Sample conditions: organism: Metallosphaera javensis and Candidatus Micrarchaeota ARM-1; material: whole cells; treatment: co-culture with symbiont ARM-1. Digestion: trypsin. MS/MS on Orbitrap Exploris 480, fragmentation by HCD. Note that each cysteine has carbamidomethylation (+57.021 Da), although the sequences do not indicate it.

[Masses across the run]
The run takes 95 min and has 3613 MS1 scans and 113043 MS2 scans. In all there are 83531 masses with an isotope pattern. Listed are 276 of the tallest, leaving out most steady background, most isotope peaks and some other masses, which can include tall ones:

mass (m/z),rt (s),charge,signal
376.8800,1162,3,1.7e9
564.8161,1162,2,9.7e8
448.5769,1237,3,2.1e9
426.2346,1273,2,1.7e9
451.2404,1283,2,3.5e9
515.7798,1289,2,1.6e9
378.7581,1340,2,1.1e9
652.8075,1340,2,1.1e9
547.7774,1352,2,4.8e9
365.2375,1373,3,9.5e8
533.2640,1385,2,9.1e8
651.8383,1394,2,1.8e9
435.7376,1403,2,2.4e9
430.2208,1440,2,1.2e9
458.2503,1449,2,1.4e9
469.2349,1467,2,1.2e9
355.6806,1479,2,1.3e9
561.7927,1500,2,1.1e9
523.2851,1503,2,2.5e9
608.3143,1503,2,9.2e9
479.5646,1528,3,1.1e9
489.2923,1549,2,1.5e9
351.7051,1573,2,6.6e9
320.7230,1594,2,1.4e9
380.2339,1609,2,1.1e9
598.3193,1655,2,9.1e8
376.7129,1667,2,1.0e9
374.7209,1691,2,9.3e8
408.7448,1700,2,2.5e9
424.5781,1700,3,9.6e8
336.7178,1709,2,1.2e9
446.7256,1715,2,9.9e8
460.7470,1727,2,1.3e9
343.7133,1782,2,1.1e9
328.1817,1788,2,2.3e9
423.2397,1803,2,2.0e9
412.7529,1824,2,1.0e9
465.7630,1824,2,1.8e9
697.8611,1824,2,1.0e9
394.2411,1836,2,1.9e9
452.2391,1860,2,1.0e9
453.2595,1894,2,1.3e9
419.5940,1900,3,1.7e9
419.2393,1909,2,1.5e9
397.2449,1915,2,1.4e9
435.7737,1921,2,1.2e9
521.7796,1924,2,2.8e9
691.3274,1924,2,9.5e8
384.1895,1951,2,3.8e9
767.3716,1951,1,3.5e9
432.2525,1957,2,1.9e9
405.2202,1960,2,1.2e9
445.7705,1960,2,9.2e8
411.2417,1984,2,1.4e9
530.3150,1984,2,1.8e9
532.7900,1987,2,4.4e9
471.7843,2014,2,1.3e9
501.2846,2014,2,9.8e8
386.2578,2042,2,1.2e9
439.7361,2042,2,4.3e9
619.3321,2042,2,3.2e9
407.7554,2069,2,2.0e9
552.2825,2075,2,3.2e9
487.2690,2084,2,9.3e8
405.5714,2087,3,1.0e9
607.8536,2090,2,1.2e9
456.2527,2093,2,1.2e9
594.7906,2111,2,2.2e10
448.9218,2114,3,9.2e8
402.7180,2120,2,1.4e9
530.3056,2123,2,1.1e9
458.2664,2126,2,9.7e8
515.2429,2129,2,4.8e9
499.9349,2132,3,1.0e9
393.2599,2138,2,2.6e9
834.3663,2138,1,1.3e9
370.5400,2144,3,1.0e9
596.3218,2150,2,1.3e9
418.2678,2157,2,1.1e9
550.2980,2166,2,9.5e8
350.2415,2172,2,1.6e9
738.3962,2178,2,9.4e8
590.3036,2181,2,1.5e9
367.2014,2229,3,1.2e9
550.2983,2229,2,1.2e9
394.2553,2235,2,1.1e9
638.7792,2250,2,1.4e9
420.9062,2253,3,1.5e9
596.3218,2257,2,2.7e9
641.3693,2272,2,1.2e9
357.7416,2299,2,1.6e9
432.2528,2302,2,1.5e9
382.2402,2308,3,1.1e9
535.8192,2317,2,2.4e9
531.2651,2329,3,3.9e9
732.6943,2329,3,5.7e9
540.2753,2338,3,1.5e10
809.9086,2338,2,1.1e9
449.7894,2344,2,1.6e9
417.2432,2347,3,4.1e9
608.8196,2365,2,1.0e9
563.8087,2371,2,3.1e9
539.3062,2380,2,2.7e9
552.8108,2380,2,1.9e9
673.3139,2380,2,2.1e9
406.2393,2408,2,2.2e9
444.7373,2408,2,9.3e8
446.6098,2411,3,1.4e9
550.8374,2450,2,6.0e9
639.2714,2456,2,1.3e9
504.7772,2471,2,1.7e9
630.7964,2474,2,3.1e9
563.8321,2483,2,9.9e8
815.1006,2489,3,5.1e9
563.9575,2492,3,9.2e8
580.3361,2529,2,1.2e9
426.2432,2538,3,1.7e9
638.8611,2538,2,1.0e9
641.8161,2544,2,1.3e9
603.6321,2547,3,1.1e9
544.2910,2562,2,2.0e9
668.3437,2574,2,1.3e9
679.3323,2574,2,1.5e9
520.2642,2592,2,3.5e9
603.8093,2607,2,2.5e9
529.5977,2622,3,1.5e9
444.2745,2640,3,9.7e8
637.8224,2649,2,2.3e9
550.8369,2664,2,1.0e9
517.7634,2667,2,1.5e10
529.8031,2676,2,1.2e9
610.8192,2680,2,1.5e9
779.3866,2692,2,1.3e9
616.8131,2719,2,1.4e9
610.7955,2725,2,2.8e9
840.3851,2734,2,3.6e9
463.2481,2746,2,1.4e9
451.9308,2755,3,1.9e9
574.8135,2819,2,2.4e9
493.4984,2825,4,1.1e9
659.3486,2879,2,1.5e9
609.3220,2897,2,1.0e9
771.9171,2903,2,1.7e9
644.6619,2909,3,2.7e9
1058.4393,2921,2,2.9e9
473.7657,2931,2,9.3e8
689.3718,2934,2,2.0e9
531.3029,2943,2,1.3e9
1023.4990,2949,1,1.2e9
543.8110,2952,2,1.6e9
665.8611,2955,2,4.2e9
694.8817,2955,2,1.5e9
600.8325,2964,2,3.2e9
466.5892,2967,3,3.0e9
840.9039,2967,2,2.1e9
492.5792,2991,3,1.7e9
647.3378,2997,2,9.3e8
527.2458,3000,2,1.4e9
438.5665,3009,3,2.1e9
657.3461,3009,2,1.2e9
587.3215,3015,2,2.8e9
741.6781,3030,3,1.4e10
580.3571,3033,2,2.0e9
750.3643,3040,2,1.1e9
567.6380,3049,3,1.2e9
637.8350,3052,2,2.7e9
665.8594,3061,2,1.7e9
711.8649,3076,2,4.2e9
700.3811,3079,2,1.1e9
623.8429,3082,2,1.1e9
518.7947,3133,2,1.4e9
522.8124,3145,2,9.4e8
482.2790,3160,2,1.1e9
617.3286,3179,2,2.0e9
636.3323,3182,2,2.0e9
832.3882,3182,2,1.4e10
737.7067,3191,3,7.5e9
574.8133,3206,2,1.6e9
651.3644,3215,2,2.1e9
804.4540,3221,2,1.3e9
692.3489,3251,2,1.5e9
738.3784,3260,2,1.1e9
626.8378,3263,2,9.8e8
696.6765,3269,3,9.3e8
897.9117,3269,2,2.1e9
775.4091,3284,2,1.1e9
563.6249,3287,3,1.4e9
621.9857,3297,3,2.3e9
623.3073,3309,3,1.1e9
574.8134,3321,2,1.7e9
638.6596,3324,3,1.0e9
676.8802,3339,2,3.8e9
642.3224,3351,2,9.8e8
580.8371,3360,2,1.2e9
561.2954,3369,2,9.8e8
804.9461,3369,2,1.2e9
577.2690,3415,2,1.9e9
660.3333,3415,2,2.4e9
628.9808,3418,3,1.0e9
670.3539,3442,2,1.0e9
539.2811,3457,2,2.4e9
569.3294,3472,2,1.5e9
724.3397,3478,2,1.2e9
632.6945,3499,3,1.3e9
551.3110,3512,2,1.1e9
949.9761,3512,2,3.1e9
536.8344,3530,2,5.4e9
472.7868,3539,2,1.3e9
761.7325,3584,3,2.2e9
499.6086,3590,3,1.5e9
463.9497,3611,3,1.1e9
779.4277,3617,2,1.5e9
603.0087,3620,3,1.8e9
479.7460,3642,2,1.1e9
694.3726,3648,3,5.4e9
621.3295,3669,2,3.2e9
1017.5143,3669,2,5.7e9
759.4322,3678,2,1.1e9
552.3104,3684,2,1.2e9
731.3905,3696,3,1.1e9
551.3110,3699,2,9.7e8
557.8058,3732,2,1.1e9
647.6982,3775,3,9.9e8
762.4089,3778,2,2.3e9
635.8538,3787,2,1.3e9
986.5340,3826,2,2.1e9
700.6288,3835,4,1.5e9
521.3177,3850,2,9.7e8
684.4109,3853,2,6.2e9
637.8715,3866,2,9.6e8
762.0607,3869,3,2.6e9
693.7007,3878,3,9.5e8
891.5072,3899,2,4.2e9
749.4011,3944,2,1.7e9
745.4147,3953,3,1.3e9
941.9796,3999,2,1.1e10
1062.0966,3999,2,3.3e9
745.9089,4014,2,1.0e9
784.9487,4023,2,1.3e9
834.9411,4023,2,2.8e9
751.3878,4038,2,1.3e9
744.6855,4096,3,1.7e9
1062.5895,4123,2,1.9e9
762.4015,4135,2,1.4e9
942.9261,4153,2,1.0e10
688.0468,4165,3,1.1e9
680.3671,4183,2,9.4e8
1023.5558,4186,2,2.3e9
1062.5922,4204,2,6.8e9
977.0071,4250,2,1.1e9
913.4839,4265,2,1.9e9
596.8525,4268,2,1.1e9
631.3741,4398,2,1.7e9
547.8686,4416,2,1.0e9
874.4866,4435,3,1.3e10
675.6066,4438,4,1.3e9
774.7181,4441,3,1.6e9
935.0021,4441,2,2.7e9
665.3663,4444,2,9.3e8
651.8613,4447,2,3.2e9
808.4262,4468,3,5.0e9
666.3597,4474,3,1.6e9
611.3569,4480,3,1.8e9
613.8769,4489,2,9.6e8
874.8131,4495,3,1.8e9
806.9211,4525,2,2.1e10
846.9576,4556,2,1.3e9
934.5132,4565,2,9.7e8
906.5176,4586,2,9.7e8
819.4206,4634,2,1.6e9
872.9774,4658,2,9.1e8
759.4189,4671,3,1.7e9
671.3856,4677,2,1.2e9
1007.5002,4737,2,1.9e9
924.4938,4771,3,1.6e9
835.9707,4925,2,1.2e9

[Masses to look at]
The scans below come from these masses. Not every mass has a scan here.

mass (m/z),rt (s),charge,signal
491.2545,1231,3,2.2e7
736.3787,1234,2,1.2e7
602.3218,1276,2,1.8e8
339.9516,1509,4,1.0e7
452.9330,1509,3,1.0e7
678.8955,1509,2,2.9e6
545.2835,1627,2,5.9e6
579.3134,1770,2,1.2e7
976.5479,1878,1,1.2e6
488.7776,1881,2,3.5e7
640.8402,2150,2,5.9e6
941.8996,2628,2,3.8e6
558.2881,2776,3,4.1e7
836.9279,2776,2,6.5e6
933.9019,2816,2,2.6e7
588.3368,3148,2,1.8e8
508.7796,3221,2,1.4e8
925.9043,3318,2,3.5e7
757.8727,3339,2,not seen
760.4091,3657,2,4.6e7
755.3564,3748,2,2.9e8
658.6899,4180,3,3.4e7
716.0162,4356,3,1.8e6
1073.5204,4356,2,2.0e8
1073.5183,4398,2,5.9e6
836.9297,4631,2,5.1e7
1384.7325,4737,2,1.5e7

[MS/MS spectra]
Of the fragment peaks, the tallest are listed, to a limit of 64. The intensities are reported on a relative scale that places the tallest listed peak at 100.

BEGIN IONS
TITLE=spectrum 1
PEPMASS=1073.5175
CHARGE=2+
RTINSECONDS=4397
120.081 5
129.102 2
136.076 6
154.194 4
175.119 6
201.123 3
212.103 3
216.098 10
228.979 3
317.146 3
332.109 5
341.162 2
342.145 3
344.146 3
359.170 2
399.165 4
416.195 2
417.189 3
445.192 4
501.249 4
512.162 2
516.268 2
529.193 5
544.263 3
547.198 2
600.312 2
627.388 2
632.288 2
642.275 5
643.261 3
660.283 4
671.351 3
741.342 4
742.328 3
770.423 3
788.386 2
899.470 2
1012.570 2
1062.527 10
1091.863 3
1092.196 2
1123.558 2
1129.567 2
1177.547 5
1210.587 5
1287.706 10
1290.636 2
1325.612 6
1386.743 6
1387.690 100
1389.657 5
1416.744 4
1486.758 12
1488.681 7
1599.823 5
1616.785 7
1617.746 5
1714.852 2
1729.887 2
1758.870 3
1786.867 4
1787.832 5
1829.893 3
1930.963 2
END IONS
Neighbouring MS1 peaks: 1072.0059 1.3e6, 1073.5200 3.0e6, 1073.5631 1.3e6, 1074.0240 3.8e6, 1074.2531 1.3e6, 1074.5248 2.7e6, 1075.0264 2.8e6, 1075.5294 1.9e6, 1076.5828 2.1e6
Putative peptide: SQTDDLVPLDYEVAVYYR
Confidence: secure, 99%
Other possibilities: none
Fragment assignments: {"imm Y": 136.076, "y1": 175.119, "b2": 216.098, "b3": 317.146, "int(TDD)": 332.109, "int(DDL)": 344.146, "int(TDDL)": 445.192, "y3": 501.249, "b5-H2O": 529.193, "b5": 547.198, "y4": 600.312, "a6": 632.288, "b6-H2O": 642.275, "b6-NH3": 643.261, "b6": 660.283, "y5": 671.351, "b7-H2O": 741.342, "b7-NH3": 742.328, "y6": 770.423, "y7": 899.470, "y8": 1062.527, "y9": 1177.547, "y10": 1290.636, "y11": 1387.690, "y12": 1486.758, "y14": 1714.852, "y15": 1829.893, "y16": 1930.963}

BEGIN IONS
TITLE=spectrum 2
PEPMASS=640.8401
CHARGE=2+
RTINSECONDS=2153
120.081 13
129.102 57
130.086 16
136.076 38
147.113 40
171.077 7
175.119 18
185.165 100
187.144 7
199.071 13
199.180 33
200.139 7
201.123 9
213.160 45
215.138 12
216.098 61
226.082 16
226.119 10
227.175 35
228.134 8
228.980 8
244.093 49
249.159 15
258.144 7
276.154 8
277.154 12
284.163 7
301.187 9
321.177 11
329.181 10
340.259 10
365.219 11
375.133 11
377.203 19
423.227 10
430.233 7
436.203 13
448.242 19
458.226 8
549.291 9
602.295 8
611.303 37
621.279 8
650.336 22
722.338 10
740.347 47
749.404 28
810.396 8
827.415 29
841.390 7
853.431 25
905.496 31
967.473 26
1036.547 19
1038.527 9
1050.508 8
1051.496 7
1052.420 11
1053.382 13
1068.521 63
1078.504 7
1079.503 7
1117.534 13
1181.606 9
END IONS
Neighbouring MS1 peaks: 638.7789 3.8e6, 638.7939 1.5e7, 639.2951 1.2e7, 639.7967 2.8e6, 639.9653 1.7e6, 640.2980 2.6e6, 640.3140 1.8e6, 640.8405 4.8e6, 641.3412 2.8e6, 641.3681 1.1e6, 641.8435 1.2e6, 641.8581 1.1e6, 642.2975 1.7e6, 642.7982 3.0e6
Putative peptide: VLTNIEYATEK
Confidence: secure, 99%
Other possibilities: none
Fragment assignments: {"y1-H2O": 129.102, "y1-NH3": 130.086, "imm Y": 136.076, "y1": 147.113, "a2": 185.165, "int(LT-CO)": 187.144, "int(NI-CO)": 200.139, "b2": 213.160, "int(LT)": 215.138, "int(TN)": 216.098, "int(NI)": 228.134, "y2-H2O": 258.144, "y2": 276.154, "int(LTN)": 329.181, "y3": 377.203, "y4-H2O": 430.233, "y4": 448.242, "int(TNIE)": 458.226, "y5": 611.303, "y6-H2O": 722.338, "y6": 740.347, "y7": 853.431, "y8": 967.473, "y9-H2O": 1050.508, "y9-NH3": 1051.496, "y9": 1068.521, "b10-NH3": 1117.534, "y10": 1181.606}

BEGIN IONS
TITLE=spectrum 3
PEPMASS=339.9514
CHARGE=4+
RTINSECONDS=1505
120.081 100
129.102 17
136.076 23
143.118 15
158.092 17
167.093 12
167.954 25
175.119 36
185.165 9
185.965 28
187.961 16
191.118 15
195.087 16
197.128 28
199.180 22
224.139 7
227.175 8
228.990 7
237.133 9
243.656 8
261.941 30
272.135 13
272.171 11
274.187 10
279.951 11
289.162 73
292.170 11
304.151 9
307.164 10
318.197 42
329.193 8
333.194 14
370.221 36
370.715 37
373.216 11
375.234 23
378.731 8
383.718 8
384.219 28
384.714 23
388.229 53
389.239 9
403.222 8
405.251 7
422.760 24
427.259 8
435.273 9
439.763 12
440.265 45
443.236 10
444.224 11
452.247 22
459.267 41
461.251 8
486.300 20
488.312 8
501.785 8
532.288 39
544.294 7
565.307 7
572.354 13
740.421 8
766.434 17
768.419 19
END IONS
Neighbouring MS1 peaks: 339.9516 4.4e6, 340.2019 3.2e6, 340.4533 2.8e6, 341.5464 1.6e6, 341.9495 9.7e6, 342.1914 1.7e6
Putative peptide: QLIVHGHIAVGGR
Confidence: secure, 99%
Other possibilities: none
Fragment assignments: {"y1-NH3": 158.092, "y1": 175.119, "b2-H2O": 224.139, "y3-NH3": 272.135, "y3": 289.162, "y4-H2O": 370.221, "y8 2+": 383.718, "b7-H2O 2+": 384.219, "b7-NH3 2+": 384.714, "y4": 388.229, "y9 2+": 452.247, "y5": 459.267, "y10 2+": 501.785, "y6": 572.354, "y8": 766.434, "b7-NH3": 768.419}

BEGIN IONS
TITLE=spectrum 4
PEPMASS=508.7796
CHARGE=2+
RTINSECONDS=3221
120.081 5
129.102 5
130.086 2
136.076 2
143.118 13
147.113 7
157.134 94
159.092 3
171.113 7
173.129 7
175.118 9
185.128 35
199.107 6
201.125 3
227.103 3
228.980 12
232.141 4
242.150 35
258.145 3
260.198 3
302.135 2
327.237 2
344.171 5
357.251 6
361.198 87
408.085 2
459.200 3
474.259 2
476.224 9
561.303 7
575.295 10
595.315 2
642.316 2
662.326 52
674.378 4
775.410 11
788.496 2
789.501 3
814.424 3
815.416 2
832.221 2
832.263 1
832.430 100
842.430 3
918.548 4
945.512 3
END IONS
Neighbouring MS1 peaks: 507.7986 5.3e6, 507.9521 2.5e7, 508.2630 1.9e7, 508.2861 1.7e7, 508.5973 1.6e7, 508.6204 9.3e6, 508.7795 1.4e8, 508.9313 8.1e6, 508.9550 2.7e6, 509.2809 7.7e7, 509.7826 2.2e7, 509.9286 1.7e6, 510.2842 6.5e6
Putative peptide: ALGLSVDWR
Confidence: secure, 99%
Other possibilities: none
Fragment assignments: {"int(LG-CO)": 143.118, "a2": 157.134, "imm W": 159.092, "int(LG)": 171.113, "int(LS-CO)": 173.129, "y1": 175.118, "b2": 185.128, "int(LS)": 201.125, "b3": 242.150, "int(GLS)": 258.145, "int(SVD)": 302.135, "y2-NH3": 344.171, "y2": 361.198, "y3-NH3": 459.200, "y3": 476.224, "y4": 575.295, "y5": 662.326, "y6": 775.410, "y7-H2O": 814.424, "y7": 832.430, "y8": 945.512}

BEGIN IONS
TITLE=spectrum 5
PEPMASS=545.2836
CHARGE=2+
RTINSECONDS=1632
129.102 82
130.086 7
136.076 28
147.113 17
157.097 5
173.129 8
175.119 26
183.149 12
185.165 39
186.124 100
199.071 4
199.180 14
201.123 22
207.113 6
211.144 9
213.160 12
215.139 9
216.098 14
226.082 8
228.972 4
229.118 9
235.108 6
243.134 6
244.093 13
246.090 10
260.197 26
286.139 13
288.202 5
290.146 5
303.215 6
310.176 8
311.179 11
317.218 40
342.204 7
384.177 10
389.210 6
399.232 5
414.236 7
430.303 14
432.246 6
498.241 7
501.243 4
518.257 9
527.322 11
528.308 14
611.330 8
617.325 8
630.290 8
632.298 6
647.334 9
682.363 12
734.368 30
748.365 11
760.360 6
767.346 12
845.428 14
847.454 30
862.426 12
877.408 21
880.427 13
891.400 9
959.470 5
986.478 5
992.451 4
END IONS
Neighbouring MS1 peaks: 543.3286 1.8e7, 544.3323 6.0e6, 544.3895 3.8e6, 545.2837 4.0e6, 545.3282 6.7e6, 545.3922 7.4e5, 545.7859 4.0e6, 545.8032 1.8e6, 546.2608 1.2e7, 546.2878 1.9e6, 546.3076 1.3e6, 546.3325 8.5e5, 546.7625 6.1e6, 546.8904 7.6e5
Putative peptide: VIEMVENQK
Confidence: probable, 90%
Other possibilities: none
Fragment assignments: {"y1-H2O": 129.102, "y1-NH3": 130.086, "y1": 147.113, "a2": 185.165, "b2": 213.160, "b3": 342.204, "y3": 389.210, "y4": 518.257, "y5": 617.325, "y6": 748.365, "y7": 877.408}

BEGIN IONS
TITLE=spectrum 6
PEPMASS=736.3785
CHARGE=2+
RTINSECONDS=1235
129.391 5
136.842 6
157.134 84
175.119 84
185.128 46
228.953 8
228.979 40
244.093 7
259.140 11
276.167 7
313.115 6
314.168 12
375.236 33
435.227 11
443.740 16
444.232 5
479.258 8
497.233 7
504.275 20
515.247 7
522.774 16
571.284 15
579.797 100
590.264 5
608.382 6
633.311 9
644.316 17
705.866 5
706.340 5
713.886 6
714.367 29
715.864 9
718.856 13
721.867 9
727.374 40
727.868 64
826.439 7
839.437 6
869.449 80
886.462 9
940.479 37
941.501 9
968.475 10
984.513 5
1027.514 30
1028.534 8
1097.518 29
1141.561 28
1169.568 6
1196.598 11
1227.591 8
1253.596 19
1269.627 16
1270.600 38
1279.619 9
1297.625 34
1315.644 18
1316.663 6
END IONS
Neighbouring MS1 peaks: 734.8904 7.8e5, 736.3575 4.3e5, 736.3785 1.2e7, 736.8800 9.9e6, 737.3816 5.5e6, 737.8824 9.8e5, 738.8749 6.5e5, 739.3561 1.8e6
Putative peptide: AIENSAPREEVTR
Confidence: secure, 99%
Other possibilities: none
Fragment assignments: {"a2": 157.134, "y1": 175.119, "b2": 185.128, "int(EN)": 244.093, "y2-NH3": 259.140, "y2": 276.167, "b3": 314.168, "y3": 375.236, "y7-NH3 2+": 435.227, "y7 2+": 443.740, "y8 2+": 479.258, "b5-H2O": 497.233, "y4": 504.275, "b5": 515.247, "y9 2+": 522.774, "y10-NH3 2+": 571.284, "y10 2+": 579.797, "y5": 633.311, "y11 2+": 644.316, "prec-H2O 2+": 727.374, "prec-NH3 2+": 727.868, "b8": 839.437, "y7-NH3": 869.449, "y7": 886.462, "y8-NH3": 940.479, "b9": 968.475, "y9-NH3": 1027.514, "b10": 1097.518, "y10-NH3": 1141.561, "b11": 1196.598, "y11-H2O": 1269.627, "y11-NH3": 1270.600, "b12-H2O": 1279.619, "b12": 1297.625}

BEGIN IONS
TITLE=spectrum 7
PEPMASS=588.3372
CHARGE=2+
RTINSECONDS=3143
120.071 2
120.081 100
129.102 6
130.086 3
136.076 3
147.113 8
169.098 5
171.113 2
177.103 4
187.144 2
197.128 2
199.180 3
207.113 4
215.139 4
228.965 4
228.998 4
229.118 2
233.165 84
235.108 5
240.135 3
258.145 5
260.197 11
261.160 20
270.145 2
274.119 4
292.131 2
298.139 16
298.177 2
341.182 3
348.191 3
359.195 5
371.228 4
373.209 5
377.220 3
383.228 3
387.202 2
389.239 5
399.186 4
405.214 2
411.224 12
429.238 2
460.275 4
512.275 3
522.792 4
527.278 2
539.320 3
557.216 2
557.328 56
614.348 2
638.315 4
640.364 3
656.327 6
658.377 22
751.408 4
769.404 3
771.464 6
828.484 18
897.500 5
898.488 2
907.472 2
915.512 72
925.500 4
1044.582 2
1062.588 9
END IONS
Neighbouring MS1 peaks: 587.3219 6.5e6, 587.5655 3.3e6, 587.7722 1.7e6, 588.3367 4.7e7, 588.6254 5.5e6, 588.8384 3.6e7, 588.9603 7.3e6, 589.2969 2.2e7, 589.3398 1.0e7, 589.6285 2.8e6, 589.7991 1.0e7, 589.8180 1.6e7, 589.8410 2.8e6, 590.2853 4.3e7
Putative peptide: LFSGLTPAELK
Confidence: secure, 99%
Other possibilities: none
Fragment assignments: {"imm F": 120.081, "y1-H2O": 129.102, "y1-NH3": 130.086, "y1": 147.113, "int(PA)": 169.098, "int(GL)": 171.113, "int(LT-CO)": 187.144, "int(LT-H2O)": 197.128, "int(FS-CO)": 207.113, "int(LT)": 215.139, "a2": 233.165, "int(FS)": 235.108, "int(SGL-H2O)": 240.135, "int(SGL)": 258.145, "y2": 260.197, "b2": 261.160, "int(TPA)": 270.145, "int(FSG-H2O)": 274.119, "int(FSG)": 292.131, "int(PAE)": 298.139, "b3": 348.191, "int(SGLT)": 359.195, "y3-H2O": 371.228, "a4": 377.220, "int(LTPA)": 383.228, "b4-H2O": 387.202, "y3": 389.239, "int(TPAE)": 399.186, "b4": 405.214, "int(PAEL)": 411.224, "y4": 460.275, "y10-H2O 2+": 522.792, "y5-H2O": 539.320, "y5": 557.328, "y6-H2O": 640.364, "y6": 658.377, "y7": 771.464, "y8": 828.484, "y9-H2O": 897.500, "y9-NH3": 898.488, "y9": 915.512, "y10-H2O": 1044.582, "y10": 1062.588}

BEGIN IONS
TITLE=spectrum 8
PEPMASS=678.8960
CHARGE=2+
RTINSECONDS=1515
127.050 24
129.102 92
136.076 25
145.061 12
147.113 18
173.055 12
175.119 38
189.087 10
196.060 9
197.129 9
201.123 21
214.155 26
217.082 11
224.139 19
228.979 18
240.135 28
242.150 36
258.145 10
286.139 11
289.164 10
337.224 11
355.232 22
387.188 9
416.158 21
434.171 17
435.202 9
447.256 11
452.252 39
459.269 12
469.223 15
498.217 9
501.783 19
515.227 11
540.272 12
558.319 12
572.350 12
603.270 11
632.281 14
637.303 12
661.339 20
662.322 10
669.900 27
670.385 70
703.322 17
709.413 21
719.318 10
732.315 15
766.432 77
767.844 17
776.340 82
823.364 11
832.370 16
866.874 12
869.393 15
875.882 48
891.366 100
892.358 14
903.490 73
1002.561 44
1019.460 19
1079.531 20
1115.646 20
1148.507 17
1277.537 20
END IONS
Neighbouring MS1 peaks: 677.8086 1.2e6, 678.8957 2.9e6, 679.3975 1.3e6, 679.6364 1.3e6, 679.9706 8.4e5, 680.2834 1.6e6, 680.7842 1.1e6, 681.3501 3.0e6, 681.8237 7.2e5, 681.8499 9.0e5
The same neutral mass as scan 3, at another charge and at about the same time. The peaks in common include that scan's y1, y3, y5, y6, y8, y9 2+ and y10 2+.
Putative peptide: QLIVHGHIAVGGR
Confidence: secure, 99%
Other possibilities: none
Fragment assignments: {"y1": 175.119, "a2": 214.155, "b2-H2O": 224.139, "b2": 242.150, "y3": 289.164, "b3-H2O": 337.224, "b3": 355.232, "y9 2+": 452.252, "y5": 459.269, "y10 2+": 501.783, "y11 2+": 558.319, "y6": 572.350, "prec-H2O 2+": 669.900, "prec-NH3 2+": 670.385, "y7": 709.413, "y8": 766.432, "y9": 903.490, "y10": 1002.561, "y11": 1115.646}

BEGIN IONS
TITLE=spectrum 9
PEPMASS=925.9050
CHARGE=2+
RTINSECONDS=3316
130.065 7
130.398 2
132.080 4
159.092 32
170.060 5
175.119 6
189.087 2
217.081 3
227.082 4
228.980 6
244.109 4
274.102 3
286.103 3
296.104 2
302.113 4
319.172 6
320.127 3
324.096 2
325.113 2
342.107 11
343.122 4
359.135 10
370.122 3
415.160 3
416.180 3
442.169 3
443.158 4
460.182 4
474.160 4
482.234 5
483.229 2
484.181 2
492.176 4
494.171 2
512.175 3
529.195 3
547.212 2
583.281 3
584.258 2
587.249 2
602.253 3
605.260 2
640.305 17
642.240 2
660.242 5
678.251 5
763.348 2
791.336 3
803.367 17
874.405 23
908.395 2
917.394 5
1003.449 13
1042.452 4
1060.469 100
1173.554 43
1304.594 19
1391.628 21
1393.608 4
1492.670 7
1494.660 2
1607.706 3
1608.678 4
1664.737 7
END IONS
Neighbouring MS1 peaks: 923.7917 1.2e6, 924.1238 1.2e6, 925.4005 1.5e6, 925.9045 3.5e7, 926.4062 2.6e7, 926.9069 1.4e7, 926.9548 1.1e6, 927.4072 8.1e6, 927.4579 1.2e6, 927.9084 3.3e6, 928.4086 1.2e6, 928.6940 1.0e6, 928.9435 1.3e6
Putative peptide: WGDTSMIGEAYGTYGSR
Confidence: secure, 99%
Other possibilities: none
Fragment assignments: {"imm W": 159.092, "y1": 175.119, "int(TS)": 189.087, "int(DT)": 217.081, "b2": 244.109, "int(GDT)": 274.102, "y3": 319.172, "int(TSM)": 320.127, "b3": 359.135, "b4-H2O": 442.169, "b4": 460.182, "y4": 482.234, "b5": 547.212, "y5": 583.281, "y6": 640.305, "b6-H2O": 660.242, "b6": 678.251, "a7": 763.348, "b7": 791.336, "y7": 803.367, "y8": 874.405, "prec-NH3 2+": 917.394, "y9": 1003.449, "y10-H2O": 1042.452, "y10": 1060.469, "y11": 1173.554, "y12": 1304.594, "y13": 1391.628, "y14": 1492.670, "y15": 1607.706, "y16": 1664.737}

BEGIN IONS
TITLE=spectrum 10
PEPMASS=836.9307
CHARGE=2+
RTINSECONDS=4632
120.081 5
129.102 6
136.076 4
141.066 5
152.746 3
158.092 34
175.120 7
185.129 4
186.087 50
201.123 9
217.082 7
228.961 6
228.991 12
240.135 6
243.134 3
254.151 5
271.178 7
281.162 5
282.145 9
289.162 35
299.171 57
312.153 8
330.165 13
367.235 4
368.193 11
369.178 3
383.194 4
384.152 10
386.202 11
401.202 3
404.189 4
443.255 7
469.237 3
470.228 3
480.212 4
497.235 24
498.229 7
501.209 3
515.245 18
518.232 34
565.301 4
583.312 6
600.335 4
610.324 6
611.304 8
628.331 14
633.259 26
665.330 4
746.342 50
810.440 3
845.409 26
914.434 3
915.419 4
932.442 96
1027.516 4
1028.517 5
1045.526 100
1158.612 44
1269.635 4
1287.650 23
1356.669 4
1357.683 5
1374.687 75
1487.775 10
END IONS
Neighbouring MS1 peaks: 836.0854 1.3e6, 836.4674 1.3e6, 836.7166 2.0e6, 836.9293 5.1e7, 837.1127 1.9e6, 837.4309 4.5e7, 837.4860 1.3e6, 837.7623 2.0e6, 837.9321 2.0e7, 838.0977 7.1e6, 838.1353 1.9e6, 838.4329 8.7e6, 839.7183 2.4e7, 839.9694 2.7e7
Putative peptide: NALSEILSVLN[Deamidated]NDNR
Confidence: secure, 99%
Other possibilities: none
Fragment assignments: {"a2": 158.092, "y1": 175.120, "int(AL)": 185.129, "b2": 186.087, "int(LS)": 201.123, "int(SE)": 217.082, "int(EI)": 243.134, "a3": 271.178, "b3-H2O": 281.162, "b3-NH3": 282.145, "y2": 289.162, "b3": 299.171, "int(LSE-H2O)": 312.153, "int(LSE)": 330.165, "b4-H2O": 368.193, "b4-NH3": 369.178, "b4": 386.202, "int(ALSE)": 401.202, "y3": 404.189, "b5-H2O": 497.235, "y4-NH3": 501.209, "b5": 515.245, "y4": 518.232, "a6": 600.335, "b6-H2O": 610.324, "b6-NH3": 611.304, "b6": 628.331, "y5": 633.259, "y6": 746.342, "b8-H2O": 810.440, "y7": 845.409, "y8-H2O": 914.434, "y8-NH3": 915.419, "y8": 932.442, "y9-H2O": 1027.516, "y9-H2O isotope": 1028.517, "y9": 1045.526, "y10": 1158.612, "y11-H2O": 1269.635, "y11": 1287.650, "y12-H2O": 1356.669, "y12-H2O isotope": 1357.683, "y12": 1374.687, "y13": 1487.775}

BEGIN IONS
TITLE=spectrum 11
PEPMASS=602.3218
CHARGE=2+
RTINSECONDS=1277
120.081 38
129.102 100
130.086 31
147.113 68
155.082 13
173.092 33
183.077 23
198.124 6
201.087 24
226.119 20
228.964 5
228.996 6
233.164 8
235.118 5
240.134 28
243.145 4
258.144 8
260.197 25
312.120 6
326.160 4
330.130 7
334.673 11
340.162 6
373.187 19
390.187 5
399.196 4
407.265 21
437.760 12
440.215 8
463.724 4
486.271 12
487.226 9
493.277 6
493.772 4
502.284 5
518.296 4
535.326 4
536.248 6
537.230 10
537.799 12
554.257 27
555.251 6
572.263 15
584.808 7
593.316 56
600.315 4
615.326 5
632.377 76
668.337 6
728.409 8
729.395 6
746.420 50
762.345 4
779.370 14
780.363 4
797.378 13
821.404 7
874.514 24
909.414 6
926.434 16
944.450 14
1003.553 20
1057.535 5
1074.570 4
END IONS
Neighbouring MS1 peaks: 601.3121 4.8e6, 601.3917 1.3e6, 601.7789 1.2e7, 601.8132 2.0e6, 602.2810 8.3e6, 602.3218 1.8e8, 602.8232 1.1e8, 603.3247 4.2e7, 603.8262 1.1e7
Putative peptide: EAEKNPQFIK
Confidence: uncertain, 50%
Other possibilities: EAEKNPQFLK [uncertain, 50%]
Fragment assignments (first sequence): {"imm F": 120.081, "y1-H2O": 129.102, "y1-NH3": 130.086, "y1": 147.113, "a2": 173.092, "b2-H2O": 183.077, "int(PQ-CO)": 198.124, "b2": 201.087, "int(PQ)": 226.119, "int(EK-H2O)": 240.134, "int(KN)": 243.145, "int(EK)": 258.144, "y2": 260.197, "b3-H2O": 312.120, "b6-H2O 2+": 326.160, "b3": 330.130, "int(NPQ)": 340.162, "int(PQF)": 373.187, "b7-H2O 2+": 390.187, "b7 2+": 399.196, "y3": 407.265, "y7 2+": 437.760, "b4-H2O": 440.215, "b8-H2O 2+": 463.724, "int(PQFI)": 486.271, "y8-H2O 2+": 493.277, "y8-NH3 2+": 493.772, "y8 2+": 502.284, "y4-NH3": 518.296, "y4": 535.326, "y9 2+": 537.799, "b5-H2O": 554.257, "b5": 572.263, "prec-H2O 2+": 593.316, "y5": 632.377, "y6-NH3": 729.395, "y6": 746.420, "b7-H2O": 779.370, "b7-NH3": 780.363, "b7": 797.378, "y7": 874.514, "b8-H2O": 926.434, "b8": 944.450, "y8": 1003.553, "b9": 1057.535}

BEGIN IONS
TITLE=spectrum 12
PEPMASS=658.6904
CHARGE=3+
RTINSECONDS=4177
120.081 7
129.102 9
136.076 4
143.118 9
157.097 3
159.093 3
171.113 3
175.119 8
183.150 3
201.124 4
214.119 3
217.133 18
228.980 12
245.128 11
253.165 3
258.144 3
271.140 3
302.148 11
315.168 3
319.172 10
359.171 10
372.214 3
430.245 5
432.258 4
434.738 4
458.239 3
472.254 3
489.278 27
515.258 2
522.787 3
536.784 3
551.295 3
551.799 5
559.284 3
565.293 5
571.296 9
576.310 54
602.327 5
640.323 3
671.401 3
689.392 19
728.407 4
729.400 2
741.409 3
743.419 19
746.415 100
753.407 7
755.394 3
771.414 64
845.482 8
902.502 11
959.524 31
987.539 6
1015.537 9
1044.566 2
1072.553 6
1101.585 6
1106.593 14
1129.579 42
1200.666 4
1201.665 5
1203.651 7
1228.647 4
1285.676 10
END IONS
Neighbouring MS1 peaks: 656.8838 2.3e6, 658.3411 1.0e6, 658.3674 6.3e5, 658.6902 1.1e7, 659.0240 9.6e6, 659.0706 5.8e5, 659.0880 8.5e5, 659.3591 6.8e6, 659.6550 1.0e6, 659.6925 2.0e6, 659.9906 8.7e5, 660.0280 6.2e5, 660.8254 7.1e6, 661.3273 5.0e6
Putative peptide: LRWDSLPFGGVGLSGIGSR
Confidence: secure, 99%
Other possibilities: none
Fragment assignments: {"imm F": 120.081, "int(GV-CO)": 129.102, "int(GL-CO)": 143.118, "int(GV)": 157.097, "imm W": 159.093, "int(GL)": 171.113, "y1": 175.119, "int(SL)": 201.124, "int(GGV)": 214.119, "y2-NH3": 245.128, "b2-NH3": 253.165, "int(GLS)": 258.144, "int(GGVG)": 271.140, "y3-NH3": 302.148, "int(GLSG)": 315.168, "y3": 319.172, "int(PFGG)": 359.171, "y4": 432.258, "b7 2+": 434.738, "int(PFGGV)": 458.239, "y5-NH3": 472.254, "y5": 489.278, "int(PFGGVG)": 515.258, "b9 2+": 536.784, "y6-NH3": 559.284, "b10 2+": 565.293, "b4": 571.296, "y6": 576.310, "y13 2+": 602.327, "b5-H2O": 640.323, "y7": 689.392, "y8-H2O": 728.407, "a6": 743.419, "y8": 746.415, "b6-H2O": 753.407, "b6": 771.414, "y9": 845.482, "y10": 902.502, "y11": 959.524, "a8": 987.539, "b8": 1015.537, "a9": 1044.566, "b9": 1072.553, "a10": 1101.585, "y12": 1106.593, "b10": 1129.579, "y13": 1203.651, "b11": 1228.647, "b12": 1285.676}

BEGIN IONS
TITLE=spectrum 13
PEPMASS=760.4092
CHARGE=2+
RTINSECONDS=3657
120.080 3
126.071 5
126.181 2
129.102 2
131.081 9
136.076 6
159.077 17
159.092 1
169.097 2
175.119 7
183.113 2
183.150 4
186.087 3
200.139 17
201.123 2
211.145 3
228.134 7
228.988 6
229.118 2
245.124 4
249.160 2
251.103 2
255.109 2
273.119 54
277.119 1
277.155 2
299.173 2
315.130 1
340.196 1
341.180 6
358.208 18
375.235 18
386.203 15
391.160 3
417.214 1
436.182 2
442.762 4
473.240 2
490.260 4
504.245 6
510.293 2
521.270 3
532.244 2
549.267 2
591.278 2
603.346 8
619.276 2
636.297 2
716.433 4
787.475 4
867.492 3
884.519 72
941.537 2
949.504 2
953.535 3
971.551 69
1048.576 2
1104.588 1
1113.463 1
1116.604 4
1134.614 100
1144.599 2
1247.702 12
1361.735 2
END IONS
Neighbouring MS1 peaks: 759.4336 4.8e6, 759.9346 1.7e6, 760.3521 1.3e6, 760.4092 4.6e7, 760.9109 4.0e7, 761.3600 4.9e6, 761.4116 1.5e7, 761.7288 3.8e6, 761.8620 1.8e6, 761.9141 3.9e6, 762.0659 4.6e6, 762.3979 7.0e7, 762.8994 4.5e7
Putative peptide: SANIYSPAILDSIR
Confidence: secure, 99%
Other possibilities: none
Fragment assignments: {"a2": 131.081, "imm Y": 136.076, "b2": 159.077, "int(PA)": 169.097, "y1": 175.119, "int(SI-H2O)": 183.113, "int(AN)": 186.087, "int(NI-CO)": 200.139, "int(SI)": 201.123, "int(NI)": 228.134, "int(LD)": 229.118, "a3": 245.124, "int(IY-CO)": 249.160, "int(YS)": 251.103, "b3-H2O": 255.109, "b3": 273.119, "int(IY)": 277.155, "int(ANI)": 299.173, "y3-NH3": 358.208, "y3": 375.235, "b4": 386.203, "y8 2+": 442.762, "y4-NH3": 473.240, "y4": 490.260, "int(PAILD)": 510.293, "a5": 521.270, "b5-NH3": 532.244, "b5": 549.267, "y5": 603.346, "b6-NH3": 619.276, "b6": 636.297, "y6": 716.433, "y7": 787.475, "y8-NH3": 867.492, "y8": 884.519, "y9-H2O": 953.535, "y9": 971.551, "y10-H2O": 1116.604, "y10": 1134.614, "y11": 1247.702, "y12": 1361.735}

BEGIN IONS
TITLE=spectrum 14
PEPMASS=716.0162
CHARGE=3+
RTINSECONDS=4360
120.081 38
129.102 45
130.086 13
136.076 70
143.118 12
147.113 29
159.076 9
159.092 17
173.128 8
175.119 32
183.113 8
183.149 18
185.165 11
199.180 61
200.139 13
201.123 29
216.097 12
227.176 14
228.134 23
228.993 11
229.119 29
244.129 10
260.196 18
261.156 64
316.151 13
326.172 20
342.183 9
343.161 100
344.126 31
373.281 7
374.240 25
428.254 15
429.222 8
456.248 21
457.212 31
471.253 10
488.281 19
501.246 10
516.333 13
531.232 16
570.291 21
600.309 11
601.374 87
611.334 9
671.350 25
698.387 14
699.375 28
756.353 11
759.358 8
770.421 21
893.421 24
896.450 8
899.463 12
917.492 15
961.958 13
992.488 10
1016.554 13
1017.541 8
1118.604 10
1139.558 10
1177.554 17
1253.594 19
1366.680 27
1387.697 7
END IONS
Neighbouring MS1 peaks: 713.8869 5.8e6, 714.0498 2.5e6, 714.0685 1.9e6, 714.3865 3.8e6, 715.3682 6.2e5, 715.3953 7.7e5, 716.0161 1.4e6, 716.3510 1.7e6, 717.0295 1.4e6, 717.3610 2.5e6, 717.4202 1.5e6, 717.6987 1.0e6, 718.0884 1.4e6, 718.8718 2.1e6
The same neutral mass as scan 1, at another charge. The peaks in common include scan 1's y1, y3, y4, y5, y6, y7, y9 and y11.
Putative peptide: SQTDDLVPLDYEVAVYYR
Confidence: secure, 99%
Other possibilities: none
Fragment assignments: {"imm Y": 136.076, "y1": 175.119, "b2": 216.097, "y3": 501.246, "y4": 600.309, "y5": 671.350, "b7": 759.358, "y6": 770.421, "y7": 899.463, "y9": 1177.554, "y11": 1387.697}

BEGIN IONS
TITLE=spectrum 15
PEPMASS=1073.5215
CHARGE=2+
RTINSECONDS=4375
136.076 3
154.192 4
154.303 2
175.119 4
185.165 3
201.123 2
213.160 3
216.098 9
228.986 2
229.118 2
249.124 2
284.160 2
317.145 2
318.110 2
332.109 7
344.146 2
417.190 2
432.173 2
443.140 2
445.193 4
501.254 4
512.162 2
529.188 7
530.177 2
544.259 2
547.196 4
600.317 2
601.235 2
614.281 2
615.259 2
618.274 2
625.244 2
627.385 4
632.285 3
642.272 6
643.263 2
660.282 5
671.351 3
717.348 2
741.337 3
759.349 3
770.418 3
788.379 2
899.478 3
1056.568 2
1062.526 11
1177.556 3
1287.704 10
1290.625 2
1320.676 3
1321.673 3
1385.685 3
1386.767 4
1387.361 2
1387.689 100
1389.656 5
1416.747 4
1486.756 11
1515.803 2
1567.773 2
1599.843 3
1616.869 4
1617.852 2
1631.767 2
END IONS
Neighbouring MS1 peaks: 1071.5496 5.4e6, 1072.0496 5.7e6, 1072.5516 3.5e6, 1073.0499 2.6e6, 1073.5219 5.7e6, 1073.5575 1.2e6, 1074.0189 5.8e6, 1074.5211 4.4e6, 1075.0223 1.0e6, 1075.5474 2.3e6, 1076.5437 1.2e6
The same neutral mass as scan 14, in a different charge state and at about the same time. The peaks in common include scan 14's b2, b7, y1, y4, y5, y6, y9 and y11.
Putative peptide: SQTDDLVPLDYEVAVYYR
Confidence: secure, 99%
Other possibilities: none
Fragment assignments: {"imm Y": 136.076, "y1": 175.119, "int(LV-CO)": 185.165, "int(DL-CO)": 201.123, "int(LV)": 213.160, "b2": 216.098, "int(DL)": 229.118, "b3": 317.145, "int(TDD)": 332.109, "int(DDL)": 344.146, "b4": 432.173, "int(TDDL)": 445.193, "b5-H2O": 529.188, "b5-NH3": 530.177, "b5": 547.196, "y4": 600.317, "int(PLDYE)": 618.274, "a6": 632.285, "b6-H2O": 642.272, "b6-NH3": 643.263, "b6": 660.282, "y5": 671.351, "int(PLDYEV)": 717.348, "b7-H2O": 741.337, "b7": 759.349, "y6": 770.418, "y8": 1062.526, "y9": 1177.556, "y10": 1290.625, "y11": 1387.689, "y12": 1486.756, "y13": 1599.843}

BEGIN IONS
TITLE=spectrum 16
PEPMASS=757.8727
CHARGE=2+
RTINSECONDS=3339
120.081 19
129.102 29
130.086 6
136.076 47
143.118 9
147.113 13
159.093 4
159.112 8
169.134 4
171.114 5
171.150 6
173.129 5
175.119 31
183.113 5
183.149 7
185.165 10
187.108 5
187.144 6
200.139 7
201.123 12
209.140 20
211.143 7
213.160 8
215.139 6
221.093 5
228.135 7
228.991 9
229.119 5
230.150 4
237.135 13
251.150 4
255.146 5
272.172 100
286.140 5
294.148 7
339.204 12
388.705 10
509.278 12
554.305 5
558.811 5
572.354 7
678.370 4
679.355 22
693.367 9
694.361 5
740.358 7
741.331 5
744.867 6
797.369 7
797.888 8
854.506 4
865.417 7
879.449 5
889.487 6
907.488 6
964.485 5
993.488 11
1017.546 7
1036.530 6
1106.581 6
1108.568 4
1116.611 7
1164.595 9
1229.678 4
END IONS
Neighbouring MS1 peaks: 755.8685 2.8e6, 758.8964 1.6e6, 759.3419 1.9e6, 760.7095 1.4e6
Putative peptide: YGSTLNNSWGFIR
Confidence: secure, 99%
Other possibilities: none
Fragment assignments: {"imm F": 120.081, "imm Y": 136.076, "imm W": 159.093, "y1": 175.119, "b2": 221.093, "y5": 678.370, "y7": 879.449, "y8": 993.488, "y9": 1106.581}

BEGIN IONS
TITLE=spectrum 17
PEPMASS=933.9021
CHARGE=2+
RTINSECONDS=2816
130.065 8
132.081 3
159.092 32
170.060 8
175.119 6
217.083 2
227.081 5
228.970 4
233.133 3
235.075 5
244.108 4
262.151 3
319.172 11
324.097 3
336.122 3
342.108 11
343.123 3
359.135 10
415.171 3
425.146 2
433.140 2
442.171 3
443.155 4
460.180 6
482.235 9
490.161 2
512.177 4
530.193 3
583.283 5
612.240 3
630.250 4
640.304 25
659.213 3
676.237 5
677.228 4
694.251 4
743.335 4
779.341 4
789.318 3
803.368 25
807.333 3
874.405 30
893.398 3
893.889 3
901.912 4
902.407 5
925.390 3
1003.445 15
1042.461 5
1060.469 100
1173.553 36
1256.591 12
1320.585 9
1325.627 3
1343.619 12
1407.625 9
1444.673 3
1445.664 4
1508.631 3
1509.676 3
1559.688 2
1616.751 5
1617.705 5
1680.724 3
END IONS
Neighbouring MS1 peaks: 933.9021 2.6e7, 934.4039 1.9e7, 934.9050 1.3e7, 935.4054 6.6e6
Compared with scan 9, the neutral mass is about 15.99 Da heavier. Recurring here: that scan's y4, y5, y6, y7, y8, y9, y10 and y11. Shifted by that mass: that scan's b6 to 694.251, b7 to 807.333, y12 to 1320.585, y13 to 1407.625, y16 to 1680.724.
Putative peptide: WGDTSM[Oxidation]IGEAYGTYGSR
Confidence: secure, 99%
Other possibilities: none
Fragment assignments: {"imm W": 159.092, "y1": 175.119, "int(DT)": 217.083, "int(SM[Oxidation])": 235.075, "b2": 244.108, "y2": 262.151, "y3": 319.172, "int(TSM[Oxidation])": 336.122, "b3": 359.135, "b4-H2O": 442.171, "b4": 460.180, "y4": 482.235, "y5": 583.283, "b6-CH4SO": 630.250, "y6": 640.304, "b6-H2O": 676.237, "b6": 694.251, "b7-CH4SO": 743.335, "a7": 779.341, "b7-H2O": 789.318, "y7": 803.368, "b7": 807.333, "y8": 874.405, "prec-NH3 2+": 925.390, "y9": 1003.445, "y10-H2O": 1042.461, "y10": 1060.469, "y11": 1173.553, "y12-CH4SO": 1256.591, "y12": 1320.585, "y13-CH4SO": 1343.619, "y13": 1407.625, "y14-CH4SO": 1444.673, "y15-CH4SO": 1559.688, "y16": 1680.724}

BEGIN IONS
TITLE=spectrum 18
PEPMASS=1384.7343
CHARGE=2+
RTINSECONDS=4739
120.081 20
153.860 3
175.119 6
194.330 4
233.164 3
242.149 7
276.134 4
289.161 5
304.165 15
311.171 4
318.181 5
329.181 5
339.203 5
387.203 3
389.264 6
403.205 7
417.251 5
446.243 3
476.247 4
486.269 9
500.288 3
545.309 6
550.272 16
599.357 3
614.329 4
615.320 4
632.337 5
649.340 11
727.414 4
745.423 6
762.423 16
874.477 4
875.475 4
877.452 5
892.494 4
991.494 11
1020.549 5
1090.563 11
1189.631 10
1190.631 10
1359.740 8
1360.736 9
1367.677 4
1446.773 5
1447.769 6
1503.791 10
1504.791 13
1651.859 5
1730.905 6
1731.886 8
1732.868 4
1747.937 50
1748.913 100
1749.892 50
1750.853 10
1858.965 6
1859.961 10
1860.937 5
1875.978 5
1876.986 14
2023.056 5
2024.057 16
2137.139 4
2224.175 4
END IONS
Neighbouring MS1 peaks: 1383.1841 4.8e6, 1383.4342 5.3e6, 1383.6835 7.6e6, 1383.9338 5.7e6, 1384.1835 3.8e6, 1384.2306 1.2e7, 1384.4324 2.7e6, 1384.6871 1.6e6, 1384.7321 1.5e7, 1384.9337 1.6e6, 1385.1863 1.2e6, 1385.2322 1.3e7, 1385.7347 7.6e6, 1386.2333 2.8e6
Putative peptide: VGFIQSLFQPFGSGIVVNDIVFNNR via the M+1 peak
Confidence: secure, 99%
Other possibilities: none
Fragment assignments: {"imm F": 120.081, "y1": 175.119, "int(IQ)": 242.149, "int(FQ)": 276.134, "y2": 289.161, "b3": 304.165, "int(IQS-H2O)": 311.171, "int(GFI)": 318.181, "int(IQS)": 329.181, "y3": 403.205, "b4": 417.251, "int(GFIQ)": 446.243, "int(FIQS)": 476.247, "int(LFQP)": 486.269, "b5": 545.309, "y4": 550.272, "b6-H2O": 614.329, "b6-NH3": 615.320, "b6": 632.337, "y5": 649.340, "b7-H2O": 727.414, "b7": 745.423, "y6": 762.423, "b8-NH3": 875.475, "y7": 877.452, "b8": 892.494, "y8": 991.494, "b9": 1020.549, "y9": 1090.563, "y10": 1189.631, "y10 isotope": 1190.631, "y12": 1359.740, "y12 isotope": 1360.736, "y13": 1446.773, "y13 isotope": 1447.769, "y14": 1503.791, "y14 isotope": 1504.791, "y17": 1875.978, "y17 isotope": 1876.986, "y18": 2023.056, "y18 isotope": 2024.057}

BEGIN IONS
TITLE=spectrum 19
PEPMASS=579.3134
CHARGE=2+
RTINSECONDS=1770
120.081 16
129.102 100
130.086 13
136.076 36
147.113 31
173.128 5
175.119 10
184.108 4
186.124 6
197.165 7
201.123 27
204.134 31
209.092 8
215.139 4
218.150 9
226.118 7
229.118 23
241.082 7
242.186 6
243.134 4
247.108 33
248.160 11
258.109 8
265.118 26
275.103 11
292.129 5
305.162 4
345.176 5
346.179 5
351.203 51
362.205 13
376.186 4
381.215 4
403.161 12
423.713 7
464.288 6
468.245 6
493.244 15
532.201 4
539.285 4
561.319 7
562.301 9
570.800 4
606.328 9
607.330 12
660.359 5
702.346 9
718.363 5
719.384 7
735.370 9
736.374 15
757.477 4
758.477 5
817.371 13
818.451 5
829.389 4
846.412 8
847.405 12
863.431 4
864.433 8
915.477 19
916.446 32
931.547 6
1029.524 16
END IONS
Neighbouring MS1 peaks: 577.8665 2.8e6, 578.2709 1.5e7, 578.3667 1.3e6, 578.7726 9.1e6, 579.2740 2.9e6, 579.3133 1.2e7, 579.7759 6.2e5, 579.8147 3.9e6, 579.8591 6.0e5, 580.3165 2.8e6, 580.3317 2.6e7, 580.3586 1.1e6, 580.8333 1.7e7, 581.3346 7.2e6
Putative peptide: KLVDYASYAK
Confidence: secure, 99%
Other possibilities: none
Fragment assignments: {"y1-H2O": 129.102, "y1-NH3": 130.086, "imm Y": 136.076, "y1": 147.113, "y2-NH3": 201.123, "y2": 218.150, "b2": 242.186, "y3": 381.215, "y4": 468.245, "y5": 539.285, "prec-NH3 2+": 570.800, "y6": 702.346, "y7": 817.371, "y8": 916.446, "y9": 1029.524}
Probably mixed in: EYQELMNTK, 2+, precursor 578.27. Ions: y2 248.160, y3 362.205, y4 493.244, y5 606.328, y6 735.370, y7 863.431

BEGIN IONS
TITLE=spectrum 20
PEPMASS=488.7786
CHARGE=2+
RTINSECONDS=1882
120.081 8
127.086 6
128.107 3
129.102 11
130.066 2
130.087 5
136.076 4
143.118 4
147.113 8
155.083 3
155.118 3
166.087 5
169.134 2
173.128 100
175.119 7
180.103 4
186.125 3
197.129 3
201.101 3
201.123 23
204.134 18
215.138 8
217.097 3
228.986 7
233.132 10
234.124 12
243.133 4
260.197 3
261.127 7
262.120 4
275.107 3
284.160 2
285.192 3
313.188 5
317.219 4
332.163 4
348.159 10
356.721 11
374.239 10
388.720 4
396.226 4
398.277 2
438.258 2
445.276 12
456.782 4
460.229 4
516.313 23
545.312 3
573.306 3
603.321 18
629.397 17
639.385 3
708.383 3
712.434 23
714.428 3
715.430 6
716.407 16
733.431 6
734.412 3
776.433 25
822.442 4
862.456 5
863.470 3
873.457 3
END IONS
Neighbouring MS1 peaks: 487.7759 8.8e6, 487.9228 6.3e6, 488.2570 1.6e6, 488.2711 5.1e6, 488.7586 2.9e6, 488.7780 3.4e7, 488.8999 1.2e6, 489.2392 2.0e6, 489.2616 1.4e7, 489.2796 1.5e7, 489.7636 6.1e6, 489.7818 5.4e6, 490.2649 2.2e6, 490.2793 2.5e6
Putative peptide: TVM[Oxidation]IAAGIGK
Confidence: secure, 99%
Other possibilities: none
Fragment assignments: {"y1-H2O": 129.102, "y1-NH3": 130.087, "y1": 147.113, "a2": 173.128, "y2-H2O": 186.125, "b2": 201.123, "y2": 204.134, "int(M[Oxidation]I-CO)": 233.132, "int(M[Oxidation]I)": 261.127, "b3-CH4SO": 284.160, "int(IAAG)": 313.188, "y3": 317.219, "int(M[Oxidation]IA)": 332.163, "b3": 348.159, "y8-CH4SO 2+": 356.721, "y4": 374.239, "y8 2+": 388.720, "y9 2+": 438.258, "y5": 445.276, "prec-CH4SO 2+": 456.782, "y6": 516.313, "b6": 603.321, "y7": 629.397, "y8-CH4SO": 712.434, "y8": 776.433}

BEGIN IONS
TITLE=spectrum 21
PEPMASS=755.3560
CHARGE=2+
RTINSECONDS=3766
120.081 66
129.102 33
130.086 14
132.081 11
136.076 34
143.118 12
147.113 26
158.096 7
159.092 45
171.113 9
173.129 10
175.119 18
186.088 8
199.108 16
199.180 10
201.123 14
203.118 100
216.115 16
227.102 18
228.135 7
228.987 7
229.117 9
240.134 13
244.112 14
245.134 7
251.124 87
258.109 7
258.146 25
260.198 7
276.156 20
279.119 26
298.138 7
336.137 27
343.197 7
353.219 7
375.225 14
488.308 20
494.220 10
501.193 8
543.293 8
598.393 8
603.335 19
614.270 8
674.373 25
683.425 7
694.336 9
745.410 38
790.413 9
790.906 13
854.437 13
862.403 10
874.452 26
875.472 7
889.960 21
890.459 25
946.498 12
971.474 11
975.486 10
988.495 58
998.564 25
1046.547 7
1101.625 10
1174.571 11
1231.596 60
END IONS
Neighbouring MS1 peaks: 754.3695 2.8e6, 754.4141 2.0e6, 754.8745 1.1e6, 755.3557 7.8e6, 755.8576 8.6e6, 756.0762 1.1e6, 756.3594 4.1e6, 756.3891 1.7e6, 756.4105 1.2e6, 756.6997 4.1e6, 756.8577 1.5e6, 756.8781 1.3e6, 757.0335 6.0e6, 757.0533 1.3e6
Putative peptide: FMGWNEAADLVEK
Confidence: secure, 99%
Other possibilities: none
Fragment assignments: {"imm F": 120.081, "y1-H2O": 129.102, "y1-NH3": 130.086, "y1": 147.113, "imm W": 159.092, "int(DL-CO)": 201.123, "int(DL)": 229.117, "a2": 251.124, "int(AAD)": 258.109, "y2-H2O": 258.146, "y2": 276.156, "b2": 279.119, "b3": 336.137, "y3": 375.225, "y4": 488.308, "y5": 603.335, "y6": 674.373, "y7": 745.410, "y8": 874.452, "y9-NH3": 971.474, "y9": 988.495, "y10": 1174.571, "y11": 1231.596}

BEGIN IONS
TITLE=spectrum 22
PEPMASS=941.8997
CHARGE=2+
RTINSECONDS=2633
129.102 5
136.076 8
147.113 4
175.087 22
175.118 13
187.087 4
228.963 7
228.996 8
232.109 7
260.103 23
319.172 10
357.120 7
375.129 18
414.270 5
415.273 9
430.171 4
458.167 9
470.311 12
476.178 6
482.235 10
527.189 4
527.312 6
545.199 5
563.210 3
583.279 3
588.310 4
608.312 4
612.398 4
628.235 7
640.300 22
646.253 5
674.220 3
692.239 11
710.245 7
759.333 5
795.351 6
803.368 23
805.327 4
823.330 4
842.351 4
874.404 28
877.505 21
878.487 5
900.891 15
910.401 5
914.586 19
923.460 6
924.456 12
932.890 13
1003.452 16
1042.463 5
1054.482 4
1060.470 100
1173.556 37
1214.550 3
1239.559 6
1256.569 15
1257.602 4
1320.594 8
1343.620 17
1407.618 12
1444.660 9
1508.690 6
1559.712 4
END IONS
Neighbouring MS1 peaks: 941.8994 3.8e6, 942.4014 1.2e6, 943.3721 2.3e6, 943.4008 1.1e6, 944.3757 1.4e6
Compared with scan 17, this peptide measures about 16.00 Da heavier. Shared peaks include scan 17's y6, y7, y8, y9, y10, y11, y12 and y13. Shifted by that mass: that scan's b2 to 260.103, b3 to 375.129, b4 to 476.178, b6 to 710.245, b7 to 823.330.
Putative peptide: W[Oxidation]GDTSM[Oxidation]IGEAYGTYGSR
Confidence: favoured, 65%
Other possibilities: none
Fragment assignments: {"imm Y": 136.076, "a1": 175.087, "y1": 175.118, "a2": 232.109, "b2": 260.103, "y3": 319.172, "b3-H2O": 357.120, "b3": 375.129, "b4-H2O": 458.167, "b4": 476.178, "y4": 482.235, "b5-H2O": 545.199, "b5": 563.210, "y5": 583.279, "y6": 640.300, "b6-H2O": 692.239, "b6": 710.245, "b7-CH4SO": 759.333, "y7": 803.368, "b7": 823.330, "y8": 874.404, "prec-H2O 2+": 932.890, "y9": 1003.452, "y10-H2O": 1042.463, "y10": 1060.470, "y11": 1173.556, "y12": 1320.594, "y13-CH4SO": 1343.620, "y13": 1407.618}

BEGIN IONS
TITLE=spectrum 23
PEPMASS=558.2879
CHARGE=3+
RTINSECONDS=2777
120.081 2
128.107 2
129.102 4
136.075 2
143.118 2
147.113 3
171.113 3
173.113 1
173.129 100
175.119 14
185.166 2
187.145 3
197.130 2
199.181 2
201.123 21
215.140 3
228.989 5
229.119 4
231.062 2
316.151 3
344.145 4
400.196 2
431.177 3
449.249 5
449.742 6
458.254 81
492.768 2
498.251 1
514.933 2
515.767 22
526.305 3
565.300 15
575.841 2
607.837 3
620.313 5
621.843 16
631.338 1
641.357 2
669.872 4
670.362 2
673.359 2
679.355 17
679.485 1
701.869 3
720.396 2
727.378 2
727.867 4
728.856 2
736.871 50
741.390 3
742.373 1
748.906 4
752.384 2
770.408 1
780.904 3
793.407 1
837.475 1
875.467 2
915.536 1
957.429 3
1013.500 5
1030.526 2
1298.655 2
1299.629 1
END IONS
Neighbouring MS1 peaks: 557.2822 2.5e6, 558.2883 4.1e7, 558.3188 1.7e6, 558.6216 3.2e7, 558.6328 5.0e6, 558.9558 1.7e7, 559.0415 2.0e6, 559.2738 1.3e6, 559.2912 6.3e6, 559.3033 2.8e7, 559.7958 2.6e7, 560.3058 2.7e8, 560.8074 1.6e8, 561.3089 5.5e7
Putative peptide: SLDDIVN[Deamidated]QRDIVER
Confidence: probable, 95%
Other possibilities: none
Fragment assignments: {"a2": 173.129, "y1": 175.119, "b2": 201.123, "int(LD)": 229.119, "int(DD)": 231.062, "b3": 316.151, "int(LDD)": 344.145, "int(N[Deamidated]QR)": 400.196, "b4": 431.177, "y7-H2O 2+": 449.249, "y7-NH3 2+": 449.742, "y7 2+": 458.254, "y8 2+": 515.767, "y9 2+": 565.300, "y10 2+": 621.843, "y5": 631.338, "y11 2+": 679.355, "y12-H2O 2+": 727.867, "y12 2+": 736.871, "y6-NH3": 770.408, "y13 2+": 793.407, "y8-NH3": 1013.500, "y8": 1030.526}

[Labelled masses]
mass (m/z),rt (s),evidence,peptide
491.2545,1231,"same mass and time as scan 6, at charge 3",AIENSAPREEVTR
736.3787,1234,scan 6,AIENSAPREEVTR
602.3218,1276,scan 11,EAEKNPQFIK (I or L uncertain)
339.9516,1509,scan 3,QLIVHGHIAVGGR
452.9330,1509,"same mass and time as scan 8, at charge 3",QLIVHGHIAVGGR
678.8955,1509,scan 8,QLIVHGHIAVGGR
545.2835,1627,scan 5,VIEMVENQK
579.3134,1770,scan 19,KLVDYASYAK
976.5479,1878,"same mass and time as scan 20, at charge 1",TVM[Oxidation]IAAGIGK
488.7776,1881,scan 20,TVM[Oxidation]IAAGIGK
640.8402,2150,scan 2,VLTNIEYATEK
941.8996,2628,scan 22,W[Oxidation]GDTSM[Oxidation]IGEAYGTYGSR (uncertain)
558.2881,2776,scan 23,SLDDIVN[Deamidated]QRDIVER
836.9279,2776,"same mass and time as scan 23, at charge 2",SLDDIVN[Deamidated]QRDIVER
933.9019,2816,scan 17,WGDTSM[Oxidation]IGEAYGTYGSR
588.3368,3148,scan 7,LFSGLTPAELK
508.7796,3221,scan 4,ALGLSVDWR
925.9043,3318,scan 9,WGDTSMIGEAYGTYGSR
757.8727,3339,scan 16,YGSTLNNSWGFIR
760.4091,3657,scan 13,SANIYSPAILDSIR
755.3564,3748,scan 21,FMGWNEAADLVEK
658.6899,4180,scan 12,LRWDSLPFGGVGLSGIGSR
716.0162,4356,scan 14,SQTDDLVPLDYEVAVYYR
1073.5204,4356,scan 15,SQTDDLVPLDYEVAVYYR
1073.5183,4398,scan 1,SQTDDLVPLDYEVAVYYR
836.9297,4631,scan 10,NALSEILSVLN[Deamidated]NDNR
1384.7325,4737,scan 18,VGFIQSLFQPFGSGIVVNDIVFNNR via the M+1 peak